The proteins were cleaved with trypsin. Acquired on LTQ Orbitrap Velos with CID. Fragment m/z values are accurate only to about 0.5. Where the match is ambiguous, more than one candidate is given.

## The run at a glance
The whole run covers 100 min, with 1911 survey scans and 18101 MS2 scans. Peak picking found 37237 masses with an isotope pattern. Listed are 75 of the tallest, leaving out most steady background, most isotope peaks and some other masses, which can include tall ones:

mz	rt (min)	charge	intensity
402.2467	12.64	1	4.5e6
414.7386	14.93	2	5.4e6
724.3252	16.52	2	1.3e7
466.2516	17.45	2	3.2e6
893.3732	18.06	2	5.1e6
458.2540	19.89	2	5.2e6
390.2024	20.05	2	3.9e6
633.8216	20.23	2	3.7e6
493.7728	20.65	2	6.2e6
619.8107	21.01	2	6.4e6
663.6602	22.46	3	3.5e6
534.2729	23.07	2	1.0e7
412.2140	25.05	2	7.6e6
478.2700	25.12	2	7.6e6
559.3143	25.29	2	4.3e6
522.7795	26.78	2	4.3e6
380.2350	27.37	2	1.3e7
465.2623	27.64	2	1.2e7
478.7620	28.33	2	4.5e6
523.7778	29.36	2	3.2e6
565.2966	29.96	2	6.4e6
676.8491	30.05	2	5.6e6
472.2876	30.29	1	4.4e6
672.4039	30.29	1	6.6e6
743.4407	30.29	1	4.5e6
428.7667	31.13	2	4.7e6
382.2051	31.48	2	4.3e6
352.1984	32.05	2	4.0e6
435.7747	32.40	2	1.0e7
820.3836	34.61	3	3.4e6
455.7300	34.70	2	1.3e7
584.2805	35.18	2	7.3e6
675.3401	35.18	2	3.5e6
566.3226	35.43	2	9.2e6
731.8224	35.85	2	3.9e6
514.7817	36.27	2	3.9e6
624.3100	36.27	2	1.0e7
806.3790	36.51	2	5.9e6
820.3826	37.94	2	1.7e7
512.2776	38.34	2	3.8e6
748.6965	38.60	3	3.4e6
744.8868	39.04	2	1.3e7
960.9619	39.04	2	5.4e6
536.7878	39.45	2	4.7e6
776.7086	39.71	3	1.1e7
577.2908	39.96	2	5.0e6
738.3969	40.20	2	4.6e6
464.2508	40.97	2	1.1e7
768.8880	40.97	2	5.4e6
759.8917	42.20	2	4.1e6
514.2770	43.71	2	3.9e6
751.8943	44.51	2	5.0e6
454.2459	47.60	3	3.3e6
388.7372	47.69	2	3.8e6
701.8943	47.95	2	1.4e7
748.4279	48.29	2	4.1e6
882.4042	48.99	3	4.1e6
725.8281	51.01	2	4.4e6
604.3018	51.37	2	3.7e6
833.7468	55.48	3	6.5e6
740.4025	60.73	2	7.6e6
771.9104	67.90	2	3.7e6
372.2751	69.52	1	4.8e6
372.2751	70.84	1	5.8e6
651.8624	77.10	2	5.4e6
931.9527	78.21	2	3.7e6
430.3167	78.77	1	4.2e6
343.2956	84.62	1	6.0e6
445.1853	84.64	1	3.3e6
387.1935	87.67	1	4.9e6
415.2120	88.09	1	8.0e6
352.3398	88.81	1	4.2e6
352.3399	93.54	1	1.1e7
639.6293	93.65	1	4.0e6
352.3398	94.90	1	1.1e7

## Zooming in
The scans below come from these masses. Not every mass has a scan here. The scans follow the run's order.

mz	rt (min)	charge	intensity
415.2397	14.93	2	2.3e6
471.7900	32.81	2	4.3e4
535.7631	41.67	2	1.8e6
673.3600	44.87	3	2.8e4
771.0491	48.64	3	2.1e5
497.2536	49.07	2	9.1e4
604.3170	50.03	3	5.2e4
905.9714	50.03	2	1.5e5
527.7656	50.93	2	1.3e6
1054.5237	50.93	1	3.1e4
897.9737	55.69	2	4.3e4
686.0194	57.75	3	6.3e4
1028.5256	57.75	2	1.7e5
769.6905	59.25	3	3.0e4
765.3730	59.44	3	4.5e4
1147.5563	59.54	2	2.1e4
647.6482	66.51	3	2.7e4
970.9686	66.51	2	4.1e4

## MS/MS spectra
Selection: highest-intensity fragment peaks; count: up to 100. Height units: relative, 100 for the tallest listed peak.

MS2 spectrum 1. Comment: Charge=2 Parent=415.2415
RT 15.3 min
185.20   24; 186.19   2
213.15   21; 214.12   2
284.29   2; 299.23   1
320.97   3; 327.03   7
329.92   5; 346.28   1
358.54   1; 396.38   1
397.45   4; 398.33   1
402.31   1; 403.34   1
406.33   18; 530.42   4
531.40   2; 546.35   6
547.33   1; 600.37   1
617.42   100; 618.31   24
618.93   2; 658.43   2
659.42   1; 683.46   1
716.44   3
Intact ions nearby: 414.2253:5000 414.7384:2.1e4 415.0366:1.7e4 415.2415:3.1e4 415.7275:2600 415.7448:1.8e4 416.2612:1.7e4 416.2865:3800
Assignments: y3 +AQK = 346.28 | y5 +EA = 546.35 | y6 +A = 617.42 | y7 +V = 716.44 | b2 +LV = 213.15 | b7 = 683.46 | a2 = 185.20 | p-H2O++ = 406.33 | y5 13C = 547.33 | y6 13C = 618.31
Candidates, best first: {"LVAEAAQK": "80%"}

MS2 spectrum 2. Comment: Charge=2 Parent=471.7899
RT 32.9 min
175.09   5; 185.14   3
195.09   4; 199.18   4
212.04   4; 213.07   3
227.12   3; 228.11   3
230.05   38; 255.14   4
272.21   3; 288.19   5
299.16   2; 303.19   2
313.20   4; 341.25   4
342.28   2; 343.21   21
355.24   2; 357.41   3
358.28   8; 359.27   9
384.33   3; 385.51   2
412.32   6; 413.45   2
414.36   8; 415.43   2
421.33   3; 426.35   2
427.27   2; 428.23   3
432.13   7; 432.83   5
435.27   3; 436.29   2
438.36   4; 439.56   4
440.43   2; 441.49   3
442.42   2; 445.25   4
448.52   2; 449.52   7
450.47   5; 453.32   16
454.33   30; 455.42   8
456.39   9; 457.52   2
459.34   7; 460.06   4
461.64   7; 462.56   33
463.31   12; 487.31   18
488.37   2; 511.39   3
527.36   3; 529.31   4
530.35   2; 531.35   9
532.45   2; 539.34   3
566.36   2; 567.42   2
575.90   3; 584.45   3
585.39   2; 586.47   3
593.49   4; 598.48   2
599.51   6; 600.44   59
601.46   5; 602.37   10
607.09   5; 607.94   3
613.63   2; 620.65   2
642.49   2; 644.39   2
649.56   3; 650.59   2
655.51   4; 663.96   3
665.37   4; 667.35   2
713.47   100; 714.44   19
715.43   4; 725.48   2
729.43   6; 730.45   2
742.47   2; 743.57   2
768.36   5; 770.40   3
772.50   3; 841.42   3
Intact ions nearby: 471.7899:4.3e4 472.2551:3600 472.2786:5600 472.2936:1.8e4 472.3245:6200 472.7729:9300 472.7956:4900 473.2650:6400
Assignments: y1 +R = 175.09 | y2 +I = 288.19 | y3 +A = 359.27 | y4 +Q = 487.31 | y5 +I = 600.44 | y6 +I = 713.47 | b2 +TQ = 230.05 | b3 +I = 343.21 | b4 +I = 456.39 | y3-H2O = 341.25 | b5-H2O = 566.36 | p-H2O++ = 462.56 | b4 13C = 457.52 | y4 13C = 488.37 | y5 13C = 601.46 | y6 13C = 714.44
Candidates, best first: {"TQIIQAIR": "99%"}

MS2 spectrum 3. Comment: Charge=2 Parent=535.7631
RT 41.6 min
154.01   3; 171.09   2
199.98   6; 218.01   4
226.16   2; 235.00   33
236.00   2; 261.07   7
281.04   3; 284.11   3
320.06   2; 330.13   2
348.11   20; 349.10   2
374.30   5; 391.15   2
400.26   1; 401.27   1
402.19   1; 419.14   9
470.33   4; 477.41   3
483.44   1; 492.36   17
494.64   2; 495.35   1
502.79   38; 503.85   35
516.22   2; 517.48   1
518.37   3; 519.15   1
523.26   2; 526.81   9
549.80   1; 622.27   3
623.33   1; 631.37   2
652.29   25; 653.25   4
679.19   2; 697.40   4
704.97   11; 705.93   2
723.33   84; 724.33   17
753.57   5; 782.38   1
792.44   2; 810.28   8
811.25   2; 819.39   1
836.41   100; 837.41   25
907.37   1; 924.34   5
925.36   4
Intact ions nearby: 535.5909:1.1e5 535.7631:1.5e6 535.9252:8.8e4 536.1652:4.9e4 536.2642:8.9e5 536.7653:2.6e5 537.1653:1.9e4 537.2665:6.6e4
Assignments: y2 +NK = 261.07 | y3 +L = 374.30 | y5 +DY = 652.29 | y6 +A = 723.33 | y7 +I = 836.41 | y8++ +M[Oxidation] = 492.36 | b2 +SM[Oxidation] = 235.00 | b3 +I = 348.11 | b4 +A = 419.14 | b7 +DYL = 810.28 | b8 +N = 924.34 | b2-NH3 = 218.01 | b3-H2O = 330.13 | b6-H2O = 679.19 | b7-H2O = 792.44 | a4 = 391.15 | p-H2O++ = 526.81 | y5 13C = 653.25 | y6 13C = 724.33 | b7 13C = 811.25 | y7 13C = 837.41
Candidates, best first: {"SM[Oxidation]IADYLNK": "99%"}

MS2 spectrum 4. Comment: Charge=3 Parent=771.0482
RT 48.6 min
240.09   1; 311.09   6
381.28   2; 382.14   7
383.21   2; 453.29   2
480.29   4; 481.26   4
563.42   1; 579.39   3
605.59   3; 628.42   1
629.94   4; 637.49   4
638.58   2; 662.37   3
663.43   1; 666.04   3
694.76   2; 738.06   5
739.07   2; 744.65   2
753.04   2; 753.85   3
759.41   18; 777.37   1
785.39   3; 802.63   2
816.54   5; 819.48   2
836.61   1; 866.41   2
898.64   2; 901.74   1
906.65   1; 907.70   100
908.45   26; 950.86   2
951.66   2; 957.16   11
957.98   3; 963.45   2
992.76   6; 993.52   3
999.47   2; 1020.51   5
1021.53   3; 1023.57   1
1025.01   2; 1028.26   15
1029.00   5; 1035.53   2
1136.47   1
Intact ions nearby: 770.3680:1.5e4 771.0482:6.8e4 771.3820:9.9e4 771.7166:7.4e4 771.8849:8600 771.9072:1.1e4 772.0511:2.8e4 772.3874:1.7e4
Assignments: y6 = 662.37 | y10 = 1020.51 | y11++ +H = 579.39 | y12++ +T = 629.94 | y14++ +SE = 738.06 | y17++ +PLE = 907.70 | y17+++ = 605.59 | y18++ +V = 957.16 | y19++ +A = 992.76 | y20++ +A = 1028.26 | b3-NH3 = 311.09 | b4-NH3 = 382.14 | b5-H2O = 480.29 | b5-NH3 = 481.26 | b10-H2O = 1035.53 | b12-H2O++ = 637.49 | b13-H2O++ = 666.04 | b16-H2O++ = 816.54 | y7-H2O or b15-NH3++ = 759.41 | b4-NH3 13C = 383.21 | y6 13C = 663.43 | y10 13C = 1021.53
Candidates, best first: {"QQAAVPLESETHGGEDVAVFAR": "99%"}

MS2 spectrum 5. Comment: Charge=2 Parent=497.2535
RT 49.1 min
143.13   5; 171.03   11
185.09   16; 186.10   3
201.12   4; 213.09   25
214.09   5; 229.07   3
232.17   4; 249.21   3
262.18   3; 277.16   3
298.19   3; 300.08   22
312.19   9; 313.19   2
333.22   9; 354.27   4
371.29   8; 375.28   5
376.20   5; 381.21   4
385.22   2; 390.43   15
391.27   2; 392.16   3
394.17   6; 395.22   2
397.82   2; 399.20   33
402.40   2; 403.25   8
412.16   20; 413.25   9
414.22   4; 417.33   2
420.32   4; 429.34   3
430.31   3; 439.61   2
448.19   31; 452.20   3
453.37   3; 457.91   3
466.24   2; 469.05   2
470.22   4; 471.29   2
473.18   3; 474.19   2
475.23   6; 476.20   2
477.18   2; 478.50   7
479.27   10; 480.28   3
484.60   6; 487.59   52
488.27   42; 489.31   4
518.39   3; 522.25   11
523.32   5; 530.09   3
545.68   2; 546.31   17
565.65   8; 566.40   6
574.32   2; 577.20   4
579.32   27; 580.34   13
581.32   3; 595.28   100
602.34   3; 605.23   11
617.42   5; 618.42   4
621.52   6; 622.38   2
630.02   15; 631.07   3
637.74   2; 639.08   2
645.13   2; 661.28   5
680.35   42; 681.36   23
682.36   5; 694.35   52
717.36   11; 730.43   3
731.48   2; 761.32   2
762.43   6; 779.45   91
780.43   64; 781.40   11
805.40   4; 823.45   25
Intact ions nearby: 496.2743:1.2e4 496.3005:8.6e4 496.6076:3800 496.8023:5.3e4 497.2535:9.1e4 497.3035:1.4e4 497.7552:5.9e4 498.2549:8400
Assignments: y2 +GR = 232.17 | y3 +T = 333.22 | y4 +D = 448.19 | y5 +F = 595.28 | y6 +V = 694.35 | y7 +E = 823.45 | y7++ = 412.16 | b2 +GL = 171.03 | b3 +E = 300.08 | b4 +V = 399.20 | b5 +F = 546.31 | b6 +D = 661.28 | b7 +T = 762.43 | y7-H2O = 805.40 | y7-H2O++ = 403.25 | b4-H2O = 381.21 | a2 = 143.13 | p-H2O++ = 488.27
Candidates, best first: {"GLEVFDTGR": "99%"}

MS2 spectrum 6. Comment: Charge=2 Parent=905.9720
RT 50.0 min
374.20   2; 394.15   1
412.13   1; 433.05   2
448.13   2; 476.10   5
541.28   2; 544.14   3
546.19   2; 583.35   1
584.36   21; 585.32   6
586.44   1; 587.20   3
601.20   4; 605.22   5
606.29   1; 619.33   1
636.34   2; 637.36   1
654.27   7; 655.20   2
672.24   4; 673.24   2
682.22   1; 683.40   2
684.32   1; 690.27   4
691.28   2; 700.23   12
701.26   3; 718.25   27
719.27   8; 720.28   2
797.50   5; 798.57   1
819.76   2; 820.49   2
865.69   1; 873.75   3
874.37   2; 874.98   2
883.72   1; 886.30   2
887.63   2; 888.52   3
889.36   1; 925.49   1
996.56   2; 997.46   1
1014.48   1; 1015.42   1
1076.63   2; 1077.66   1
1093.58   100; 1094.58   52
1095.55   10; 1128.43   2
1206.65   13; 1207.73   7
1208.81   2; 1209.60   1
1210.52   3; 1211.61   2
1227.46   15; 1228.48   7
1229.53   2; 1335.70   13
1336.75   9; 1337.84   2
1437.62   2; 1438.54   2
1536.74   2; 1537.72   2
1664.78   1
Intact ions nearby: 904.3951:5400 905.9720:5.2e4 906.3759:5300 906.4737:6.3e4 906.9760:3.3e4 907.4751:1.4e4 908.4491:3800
Assignments: y3 +VQK = 374.20 | y5 +PI = 584.36 | y6 +V = 683.40 | y7 +N = 797.50 | y10 +PAQ = 1093.58 | y11 +I = 1206.65 | y12 +E = 1335.70 | b5 = 476.10 | b6 +E = 605.22 | b7 +I = 718.25 | b9 +PA = 886.30 | b11 +QN = 1128.43 | b12 +V = 1227.46 | b14 +PI = 1437.62 | b15 +V = 1536.74 | b16 +Q = 1664.78 | y10-NH3 = 1076.63 | b6-H2O = 587.20 | b7-H2O = 700.23 | b12-NH3 = 1210.52 | a7 = 690.27 | y5 13C = 585.32 | b6 13C = 606.29 | y6 13C = 684.32 | b7 13C = 719.27 | y7 13C = 798.57 | y10-NH3 13C = 1077.66 | y10 13C = 1094.58 | y11 13C = 1207.73 | b12-NH3 13C = 1211.61 | b12 13C = 1228.48 | y12 13C = 1336.75 | b14 13C = 1438.54 | b15 13C = 1537.72
Candidates, best first: {"GDM[Oxidation]GVEIPAQNVPIVQK": "99%"}

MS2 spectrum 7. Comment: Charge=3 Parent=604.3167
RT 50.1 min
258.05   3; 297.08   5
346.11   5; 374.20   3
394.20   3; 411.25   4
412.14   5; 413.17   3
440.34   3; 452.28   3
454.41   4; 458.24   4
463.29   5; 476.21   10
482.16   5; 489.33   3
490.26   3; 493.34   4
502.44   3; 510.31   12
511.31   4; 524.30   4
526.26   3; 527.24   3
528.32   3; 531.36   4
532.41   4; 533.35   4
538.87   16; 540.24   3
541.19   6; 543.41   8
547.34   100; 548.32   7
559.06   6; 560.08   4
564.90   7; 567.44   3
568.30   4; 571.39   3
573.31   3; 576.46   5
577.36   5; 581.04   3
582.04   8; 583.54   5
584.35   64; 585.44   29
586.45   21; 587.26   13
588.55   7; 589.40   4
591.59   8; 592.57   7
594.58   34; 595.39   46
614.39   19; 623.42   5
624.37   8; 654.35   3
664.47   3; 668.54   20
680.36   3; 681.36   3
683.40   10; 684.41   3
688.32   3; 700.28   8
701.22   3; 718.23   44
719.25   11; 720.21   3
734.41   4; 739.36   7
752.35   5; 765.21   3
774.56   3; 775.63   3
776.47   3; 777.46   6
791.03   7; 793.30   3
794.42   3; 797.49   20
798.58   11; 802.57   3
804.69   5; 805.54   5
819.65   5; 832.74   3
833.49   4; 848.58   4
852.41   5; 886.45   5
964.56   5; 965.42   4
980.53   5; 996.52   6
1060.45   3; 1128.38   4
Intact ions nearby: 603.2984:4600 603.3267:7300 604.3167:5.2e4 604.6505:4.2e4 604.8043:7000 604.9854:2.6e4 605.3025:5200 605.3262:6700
Same neutral mass as scan 6, at another charge and at about the same time. Shared peaks include scan 6's b5, b9, y3, y5, y6 and y7.
Assignments: y3 +VQK = 374.20 | y5 +PI = 584.35 | y6 +V = 683.40 | y7 +N = 797.49 | y8++ +Q = 463.29 | y9 +A = 996.52 | y10++ +P = 547.34 | y12++ +EI = 668.54 | b5 = 476.21 | b9 = 886.45 | b12++ +QNV = 614.39 | b7-H2O = 700.28 | b7 or y13++ = 718.23 | y5 13C = 585.44 | y6 13C = 684.41 | b7-H2O 13C = 701.22 | y7 13C = 798.58
Candidates, best first: {"GDM[Oxidation]GVEIPAQNVPIVQK": "99%"}

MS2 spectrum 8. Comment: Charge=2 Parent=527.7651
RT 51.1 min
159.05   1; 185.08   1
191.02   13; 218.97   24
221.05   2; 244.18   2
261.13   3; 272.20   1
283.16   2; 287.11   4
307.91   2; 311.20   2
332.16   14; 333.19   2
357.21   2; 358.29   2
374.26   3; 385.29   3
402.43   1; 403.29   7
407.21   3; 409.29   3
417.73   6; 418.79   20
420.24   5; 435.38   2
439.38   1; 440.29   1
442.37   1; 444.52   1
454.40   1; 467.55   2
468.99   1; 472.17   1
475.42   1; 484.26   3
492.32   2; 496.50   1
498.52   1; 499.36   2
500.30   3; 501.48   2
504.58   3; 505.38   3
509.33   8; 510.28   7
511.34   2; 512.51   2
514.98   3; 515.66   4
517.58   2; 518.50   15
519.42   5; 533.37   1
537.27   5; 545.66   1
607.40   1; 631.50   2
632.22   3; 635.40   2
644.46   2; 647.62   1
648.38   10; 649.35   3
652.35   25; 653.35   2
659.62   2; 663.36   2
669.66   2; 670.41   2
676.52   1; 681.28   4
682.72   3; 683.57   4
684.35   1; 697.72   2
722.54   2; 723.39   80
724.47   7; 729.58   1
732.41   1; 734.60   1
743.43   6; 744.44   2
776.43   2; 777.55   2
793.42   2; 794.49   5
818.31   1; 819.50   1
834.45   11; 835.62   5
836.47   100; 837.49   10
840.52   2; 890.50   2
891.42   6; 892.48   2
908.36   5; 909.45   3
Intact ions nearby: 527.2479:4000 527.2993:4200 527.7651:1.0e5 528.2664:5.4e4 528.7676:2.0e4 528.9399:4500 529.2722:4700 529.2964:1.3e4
Against scan 3, the neutral mass is about 16.00 Da lighter. The peaks in common include that scan's y2, y3, y5, y6 and y7. Moved by the same mass: scan 3's b2 to 218.97, b3 to 332.16, b4 to 403.29, b7 to 794.49, b8 to 908.36.
Assignments: y2 +NK = 261.13 | y3 +L = 374.26 | y4 +Y = 537.27 | y5 +D = 652.35 | y6 +A = 723.39 | y7 +I = 836.47 | y7++ = 418.79 | b2 +SM = 218.97 | b3 +I = 332.16 | b4 +A = 403.29 | b6 +DY = 681.28 | b7 +L = 794.49 | b8 +N = 908.36 | y2-NH3 = 244.18 | b4-H2O = 385.29 | b5-H2O = 500.30 | b8-NH3 = 891.42 | a2 = 191.02 | y5 13C = 653.35 | y6 13C = 724.47 | y7 13C = 837.49 | b8-NH3 13C = 892.48 | b8 13C = 909.45
Candidates, best first: {"SMIADYLNK": "99%"}

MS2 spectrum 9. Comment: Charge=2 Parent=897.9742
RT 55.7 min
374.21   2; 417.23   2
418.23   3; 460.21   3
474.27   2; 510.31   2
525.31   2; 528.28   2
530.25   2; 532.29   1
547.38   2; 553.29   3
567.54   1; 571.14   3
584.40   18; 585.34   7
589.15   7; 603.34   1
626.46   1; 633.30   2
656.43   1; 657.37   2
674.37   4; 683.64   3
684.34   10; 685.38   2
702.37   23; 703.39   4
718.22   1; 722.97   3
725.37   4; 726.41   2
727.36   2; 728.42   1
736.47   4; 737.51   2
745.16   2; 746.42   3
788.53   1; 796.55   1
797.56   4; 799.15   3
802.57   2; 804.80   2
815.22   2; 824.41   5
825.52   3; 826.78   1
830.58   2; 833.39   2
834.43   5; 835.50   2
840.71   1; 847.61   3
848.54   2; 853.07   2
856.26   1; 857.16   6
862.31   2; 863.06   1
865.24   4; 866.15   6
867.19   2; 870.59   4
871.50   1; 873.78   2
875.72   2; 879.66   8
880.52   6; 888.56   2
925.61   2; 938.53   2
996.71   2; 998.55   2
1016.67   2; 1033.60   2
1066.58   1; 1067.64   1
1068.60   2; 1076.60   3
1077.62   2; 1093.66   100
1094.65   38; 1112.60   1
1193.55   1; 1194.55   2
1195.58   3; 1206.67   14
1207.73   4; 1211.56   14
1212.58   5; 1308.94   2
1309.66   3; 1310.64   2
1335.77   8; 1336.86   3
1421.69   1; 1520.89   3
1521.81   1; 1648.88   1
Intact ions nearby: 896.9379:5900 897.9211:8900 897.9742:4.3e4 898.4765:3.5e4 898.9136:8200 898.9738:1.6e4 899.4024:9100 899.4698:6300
Compared with scan 7, this peptide measures about 15.99 Da lighter. Shared peaks include that scan's y3, y5, y7 and y10++. Shifted by that mass: scan 7's b5 to 460.21.
Assignments: y3 +VQK = 374.21 | y5 +PI = 584.40 | y7 +NV = 797.56 | y8 +Q = 925.61 | y10 +PA = 1093.66 | y10++ = 547.38 | y11 +I = 1206.67 | y12 +E = 1335.77 | y14++ +GV = 746.42 | b5 = 460.21 | b6 +E = 589.15 | b7 +I = 702.37 | b10 +PAQ = 998.55 | b12 +NV = 1211.56 | b15 +PIV = 1520.89 | y10-NH3 = 1076.60 | b6-H2O = 571.14 | b7-H2O = 684.34 | b12-NH3 = 1194.55 | a7 = 674.37 | y5 13C = 585.34 | b7-H2O 13C = 685.38 | b7 13C = 703.39 | y10-NH3 13C = 1077.62 | y10 13C = 1094.65 | y11 13C = 1207.73 | b12 13C = 1212.58 | y12 13C = 1336.86 | b15 13C = 1521.81
Candidates, best first: {"GDMGVEIPAQNVPIVQK": "99%"}

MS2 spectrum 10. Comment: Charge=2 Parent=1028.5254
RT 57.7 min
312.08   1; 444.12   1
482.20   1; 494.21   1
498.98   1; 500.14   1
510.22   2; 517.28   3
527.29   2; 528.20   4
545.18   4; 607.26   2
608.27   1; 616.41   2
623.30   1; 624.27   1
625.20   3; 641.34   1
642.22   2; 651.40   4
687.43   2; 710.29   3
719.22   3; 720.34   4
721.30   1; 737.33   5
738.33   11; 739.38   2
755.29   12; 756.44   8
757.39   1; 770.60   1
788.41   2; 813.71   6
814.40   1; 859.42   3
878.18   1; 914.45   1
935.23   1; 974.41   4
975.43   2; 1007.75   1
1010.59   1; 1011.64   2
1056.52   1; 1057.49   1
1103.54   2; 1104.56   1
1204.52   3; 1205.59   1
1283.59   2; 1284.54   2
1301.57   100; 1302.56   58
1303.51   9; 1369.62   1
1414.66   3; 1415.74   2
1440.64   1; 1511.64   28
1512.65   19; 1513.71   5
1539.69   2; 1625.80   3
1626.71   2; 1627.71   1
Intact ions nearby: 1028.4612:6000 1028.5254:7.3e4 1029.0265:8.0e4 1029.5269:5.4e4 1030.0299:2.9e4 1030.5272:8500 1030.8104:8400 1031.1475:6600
Assignments: y6 = 616.41 | y8 +TA = 788.41 | y9 +A = 859.42 | y10 +D = 974.41 | y11 +E = 1103.54 | y12 +T = 1204.52 | y13 +P = 1301.57 | y13++ = 651.40 | y14 +I = 1414.66 | y15 +P = 1511.64 | y16 +N = 1625.80 | b5 = 545.18 | b6 +P = 642.22 | b7 +I = 755.29 | b14 = 1440.64 | b15 +V = 1539.69 | y13-H2O = 1283.59 | b5-H2O = 527.29 | b5-NH3 = 528.20 | b6-NH3 = 625.20 | b7-H2O = 737.33 | b7-NH3 = 738.33 | b7-NH3 13C = 739.38 | y10 13C = 975.43 | y11 13C = 1104.56 | y12 13C = 1205.59 | y13 13C = 1302.56 | y14 13C = 1415.74 | y15 13C = 1512.65 | y16 13C = 1626.71
Candidates, best first: {"TSIENPIPTEDATAVEAAVK": "99%"}

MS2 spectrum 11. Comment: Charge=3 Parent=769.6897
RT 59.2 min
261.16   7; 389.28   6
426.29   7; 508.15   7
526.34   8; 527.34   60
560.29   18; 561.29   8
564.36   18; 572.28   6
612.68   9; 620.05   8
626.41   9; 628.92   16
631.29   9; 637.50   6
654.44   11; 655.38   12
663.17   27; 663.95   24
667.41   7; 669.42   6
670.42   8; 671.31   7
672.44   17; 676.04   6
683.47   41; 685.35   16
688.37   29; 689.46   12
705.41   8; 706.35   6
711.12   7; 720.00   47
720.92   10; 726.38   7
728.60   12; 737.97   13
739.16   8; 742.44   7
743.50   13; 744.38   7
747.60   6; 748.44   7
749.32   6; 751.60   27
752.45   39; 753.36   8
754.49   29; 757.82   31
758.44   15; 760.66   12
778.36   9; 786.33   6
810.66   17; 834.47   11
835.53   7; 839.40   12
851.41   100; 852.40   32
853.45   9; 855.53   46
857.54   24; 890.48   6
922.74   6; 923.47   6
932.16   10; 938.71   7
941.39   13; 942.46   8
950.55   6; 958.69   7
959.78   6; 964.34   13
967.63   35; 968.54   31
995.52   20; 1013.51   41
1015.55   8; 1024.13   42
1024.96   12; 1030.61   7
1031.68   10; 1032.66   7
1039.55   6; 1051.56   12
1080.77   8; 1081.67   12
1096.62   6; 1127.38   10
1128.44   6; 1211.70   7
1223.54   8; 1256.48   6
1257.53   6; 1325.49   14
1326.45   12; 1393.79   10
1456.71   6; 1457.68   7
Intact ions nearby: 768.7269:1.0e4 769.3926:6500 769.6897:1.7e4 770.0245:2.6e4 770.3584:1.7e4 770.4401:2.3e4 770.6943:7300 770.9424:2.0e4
Assignments: y2 +NK = 261.16 | y5 +DAL = 560.29 | y6 +Q = 688.37 | y7 +Y = 851.41 | y7++ = 426.29 | y8 +L = 964.34 | y9 +S = 1051.56 | y9++ = 526.34 | y11++ +EE = 655.38 | b3 +QIF = 389.28 | b5 +NQ = 631.29 | b6 +M[Oxidation] = 778.36 | b7 +Y = 941.39 | b9 +GE = 1127.38 | b9++ = 564.36 | b10 +E = 1256.48 | b10++ = 628.92 | b11++ +S = 672.44 | b12 +L = 1456.71 | b13++ +Y = 810.66 | b15++ +QD = 932.16 | b16++ +A = 967.63 | b17++ +L = 1024.13 | y6-H2O = 670.42 | y7-NH3 = 834.47 | b12-H2O++ = 720.00 | y5 13C = 561.29 | y6 13C = 689.46 | y7-NH3 13C = 835.53 | y7 13C = 852.40 | b7 13C = 942.46 | b9 13C = 1128.44 | b10 13C = 1257.53
Candidates, best first: {"QIFNQM[Oxidation]YGEESLYQDALNK": "99%"}

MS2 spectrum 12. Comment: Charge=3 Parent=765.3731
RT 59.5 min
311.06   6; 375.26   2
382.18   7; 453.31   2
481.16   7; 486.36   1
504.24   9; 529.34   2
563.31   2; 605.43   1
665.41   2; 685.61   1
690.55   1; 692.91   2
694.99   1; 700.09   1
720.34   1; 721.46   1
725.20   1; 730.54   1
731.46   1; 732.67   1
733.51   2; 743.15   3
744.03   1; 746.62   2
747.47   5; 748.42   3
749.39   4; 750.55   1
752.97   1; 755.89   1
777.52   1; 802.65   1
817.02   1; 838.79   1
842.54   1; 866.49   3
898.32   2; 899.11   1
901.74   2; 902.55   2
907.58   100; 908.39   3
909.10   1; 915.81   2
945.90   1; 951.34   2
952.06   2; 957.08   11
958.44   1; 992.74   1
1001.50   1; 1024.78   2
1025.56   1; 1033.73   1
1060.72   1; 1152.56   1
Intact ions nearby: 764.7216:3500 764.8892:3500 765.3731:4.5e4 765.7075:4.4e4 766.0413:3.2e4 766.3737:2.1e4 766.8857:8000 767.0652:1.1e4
Assignments: y5 = 563.31 | y18++ = 957.08 | b3 +[Gln->pyro-Glu]-QQA = 311.06 | b4 +A = 382.18 | b5 +V = 481.16 | b17++ = 866.49 | a5 = 453.31 | y17++ or b9 = 907.58
Candidates, best first: {"[Gln->pyro-Glu]-QQAAVPLESETHGGEDVAVFAR": "99%"}

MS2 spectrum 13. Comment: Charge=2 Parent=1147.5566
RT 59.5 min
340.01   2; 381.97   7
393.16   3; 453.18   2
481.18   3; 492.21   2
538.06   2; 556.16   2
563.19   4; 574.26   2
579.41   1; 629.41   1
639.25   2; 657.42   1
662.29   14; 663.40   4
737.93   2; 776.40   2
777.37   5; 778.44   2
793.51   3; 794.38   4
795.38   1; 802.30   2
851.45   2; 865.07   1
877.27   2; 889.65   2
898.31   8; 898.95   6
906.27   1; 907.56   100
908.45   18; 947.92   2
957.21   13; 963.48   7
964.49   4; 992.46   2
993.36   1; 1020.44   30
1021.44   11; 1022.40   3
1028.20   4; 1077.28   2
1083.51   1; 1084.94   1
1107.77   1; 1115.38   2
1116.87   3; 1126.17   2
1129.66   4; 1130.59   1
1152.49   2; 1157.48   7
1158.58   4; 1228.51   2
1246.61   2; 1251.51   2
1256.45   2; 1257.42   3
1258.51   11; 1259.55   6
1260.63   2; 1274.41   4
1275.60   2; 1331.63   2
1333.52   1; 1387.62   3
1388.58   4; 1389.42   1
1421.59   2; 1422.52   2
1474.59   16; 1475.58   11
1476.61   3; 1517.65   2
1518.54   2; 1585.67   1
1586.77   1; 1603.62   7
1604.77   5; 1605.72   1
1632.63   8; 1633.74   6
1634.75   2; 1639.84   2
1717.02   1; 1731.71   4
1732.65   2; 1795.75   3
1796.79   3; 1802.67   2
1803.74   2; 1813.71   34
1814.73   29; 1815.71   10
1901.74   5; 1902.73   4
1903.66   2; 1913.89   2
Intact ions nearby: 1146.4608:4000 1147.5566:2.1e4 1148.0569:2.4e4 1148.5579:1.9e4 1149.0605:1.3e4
Same neutral mass as scan 12, at another charge and at about the same time. The peaks in common include that scan's b4, b5, y5 and y18++.
Assignments: y3 +FAR = 393.16 | y4 +V = 492.21 | y5 +A = 563.19 | y6 +V = 662.29 | y7 +D = 777.37 | y9 +GE = 963.48 | y10 +G = 1020.44 | y11 +H = 1157.48 | y12 +T = 1258.51 | y13 +E = 1387.62 | y14 +S = 1474.59 | y14++ = 737.93 | y15 +E = 1603.62 | y17 +PL = 1813.71 | y17++ = 907.56 | y18++ +V = 957.21 | y19++ +A = 992.46 | b4 = 381.97 | b5 +V = 481.18 | b12 = 1274.41 | b14 +GG = 1388.58 | b15 +E = 1517.65 | b16 +D = 1632.63 | b17 +V = 1731.71 | b18 +A = 1802.67 | b19 +V = 1901.74 | y17-H2O = 1795.75 | y17-H2O++ = 898.31 | b12-H2O = 1256.45 | b12-NH3 = 1257.42 | y7 13C = 778.44 | y9 13C = 964.49 | y10 13C = 1021.44 | y11 13C = 1158.58 | y12 13C = 1259.55 | b12 13C = 1275.60 | b14 13C = 1389.42 | y14 13C = 1475.58 | b15 13C = 1518.54 | y15 13C = 1604.77 | b16 13C = 1633.74 | b17 13C = 1732.65 | b18 13C = 1803.74 | y17 13C = 1814.73 | b19 13C = 1902.73
Candidates, best first: {"[Gln->pyro-Glu]-QQAAVPLESETHGGEDVAVFAR": "99%"}

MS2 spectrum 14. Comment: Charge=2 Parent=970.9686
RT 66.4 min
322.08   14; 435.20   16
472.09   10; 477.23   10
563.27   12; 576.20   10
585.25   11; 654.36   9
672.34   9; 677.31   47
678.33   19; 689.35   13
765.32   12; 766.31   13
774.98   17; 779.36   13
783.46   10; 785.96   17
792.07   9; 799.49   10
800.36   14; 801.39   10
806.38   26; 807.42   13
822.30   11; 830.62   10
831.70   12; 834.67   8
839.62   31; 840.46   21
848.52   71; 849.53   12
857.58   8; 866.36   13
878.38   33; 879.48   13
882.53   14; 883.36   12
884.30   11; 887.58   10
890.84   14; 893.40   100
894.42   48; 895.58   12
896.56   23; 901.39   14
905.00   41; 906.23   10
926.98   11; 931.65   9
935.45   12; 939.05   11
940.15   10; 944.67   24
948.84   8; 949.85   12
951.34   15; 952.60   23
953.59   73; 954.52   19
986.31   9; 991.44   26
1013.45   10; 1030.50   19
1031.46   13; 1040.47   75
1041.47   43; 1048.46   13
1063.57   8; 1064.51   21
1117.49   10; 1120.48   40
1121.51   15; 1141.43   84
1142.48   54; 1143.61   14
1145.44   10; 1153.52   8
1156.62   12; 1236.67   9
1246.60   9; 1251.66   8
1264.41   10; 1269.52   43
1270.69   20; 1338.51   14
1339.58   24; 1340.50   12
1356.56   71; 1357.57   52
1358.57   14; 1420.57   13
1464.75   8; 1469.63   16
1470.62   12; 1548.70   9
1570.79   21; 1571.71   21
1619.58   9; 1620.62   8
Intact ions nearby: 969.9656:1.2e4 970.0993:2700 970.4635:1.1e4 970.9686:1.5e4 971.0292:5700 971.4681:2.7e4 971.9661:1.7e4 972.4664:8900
Assignments: y2 +FR = 322.08 | y3 +I = 435.20 | y4 +Q = 563.27 | y5 +N = 677.31 | y6 +E = 806.38 | y7 +S = 893.40 | y8 +F = 1040.47 | y9 +T = 1141.43 | y10 +Q = 1269.52 | y11 +S = 1356.56 | y12 +L = 1469.63 | y14++ +DE = 857.58 | b4 = 472.09 | b5 +L = 585.25 | b6 +S = 672.34 | b7 +Q = 800.36 | b8 +T = 901.39 | b9 +F = 1048.46 | y11-NH3 = 1339.58 | y14-H2O++ = 848.52 | b9-H2O = 1030.50 | b10-H2O = 1117.49 | b11-H2O = 1246.60 | y5 13C = 678.33 | y6 13C = 807.42 | y7 13C = 894.42 | y8 13C = 1041.47 | y9 13C = 1142.48 | y10 13C = 1270.69 | y11-NH3 13C = 1340.50 | y11 13C = 1357.57 | y12 13C = 1470.62
Candidates, best first: {"LNDELSQTFSENQIFR": "99%"}

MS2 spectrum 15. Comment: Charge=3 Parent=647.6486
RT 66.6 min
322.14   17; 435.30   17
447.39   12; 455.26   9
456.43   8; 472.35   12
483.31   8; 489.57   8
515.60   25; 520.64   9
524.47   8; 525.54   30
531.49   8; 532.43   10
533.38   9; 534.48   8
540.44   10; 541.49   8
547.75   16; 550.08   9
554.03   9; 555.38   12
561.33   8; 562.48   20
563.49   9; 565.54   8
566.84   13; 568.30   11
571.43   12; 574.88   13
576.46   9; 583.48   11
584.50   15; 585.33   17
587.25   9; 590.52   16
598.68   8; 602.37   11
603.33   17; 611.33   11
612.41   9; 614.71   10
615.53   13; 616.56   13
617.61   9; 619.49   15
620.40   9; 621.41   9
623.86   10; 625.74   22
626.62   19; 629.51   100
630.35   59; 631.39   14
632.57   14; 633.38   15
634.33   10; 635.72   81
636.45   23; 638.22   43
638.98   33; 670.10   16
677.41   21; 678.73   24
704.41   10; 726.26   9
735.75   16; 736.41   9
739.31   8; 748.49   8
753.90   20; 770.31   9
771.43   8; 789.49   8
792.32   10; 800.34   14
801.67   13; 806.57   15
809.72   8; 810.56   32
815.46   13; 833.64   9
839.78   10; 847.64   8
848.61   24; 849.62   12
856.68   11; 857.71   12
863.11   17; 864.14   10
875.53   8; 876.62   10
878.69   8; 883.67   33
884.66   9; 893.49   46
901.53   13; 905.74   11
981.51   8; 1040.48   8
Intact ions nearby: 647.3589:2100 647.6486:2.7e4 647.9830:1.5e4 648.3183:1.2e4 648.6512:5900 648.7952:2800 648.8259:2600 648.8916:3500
The same neutral mass as scan 14, in a different charge state and at about the same time. The peaks in common include that scan's b5, b8, y2, y3, y5, y7, y8 and y14++.
Assignments: y2 +FR = 322.14 | y3 +I = 435.30 | y5 +NQ = 677.41 | y7 +SE = 893.49 | y8 +F = 1040.48 | y9++ +T = 571.43 | y10++ +Q = 635.72 | y14++ = 857.71 | b5 = 585.33 | b8 +SQT = 901.53 | b13++ = 753.90 | b14++ +I = 810.56 | b15++ +F = 883.67 | y6-NH3 = 789.49 | b10++ or b5-NH3 = 568.30 | b7 or y13++ = 800.34
Candidates, best first: {"LNDELSQTFSENQIFR": "99%"}

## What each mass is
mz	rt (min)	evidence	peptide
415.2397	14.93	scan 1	LVAEAAQK (uncertain)
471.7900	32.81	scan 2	TQIIQAIR
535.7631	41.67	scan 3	SM[Oxidation]IADYLNK
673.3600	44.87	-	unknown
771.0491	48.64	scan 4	QQAAVPLESETHGGEDVAVFAR
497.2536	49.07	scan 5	GLEVFDTGR
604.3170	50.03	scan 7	GDM[Oxidation]GVEIPAQNVPIVQK
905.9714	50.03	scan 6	GDM[Oxidation]GVEIPAQNVPIVQK
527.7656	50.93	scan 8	SMIADYLNK
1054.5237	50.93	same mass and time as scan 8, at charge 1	SMIADYLNK
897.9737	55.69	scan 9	GDMGVEIPAQNVPIVQK
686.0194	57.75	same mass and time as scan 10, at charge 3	TSIENPIPTEDATAVEAAVK
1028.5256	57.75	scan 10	TSIENPIPTEDATAVEAAVK
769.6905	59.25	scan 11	QIFNQM[Oxidation]YGEESLYQDALNK
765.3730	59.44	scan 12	[Gln->pyro-Glu]-QQAAVPLESETHGGEDVAVFAR
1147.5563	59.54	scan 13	[Gln->pyro-Glu]-QQAAVPLESETHGGEDVAVFAR
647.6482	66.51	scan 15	LNDELSQTFSENQIFR
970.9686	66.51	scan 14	LNDELSQTFSENQIFR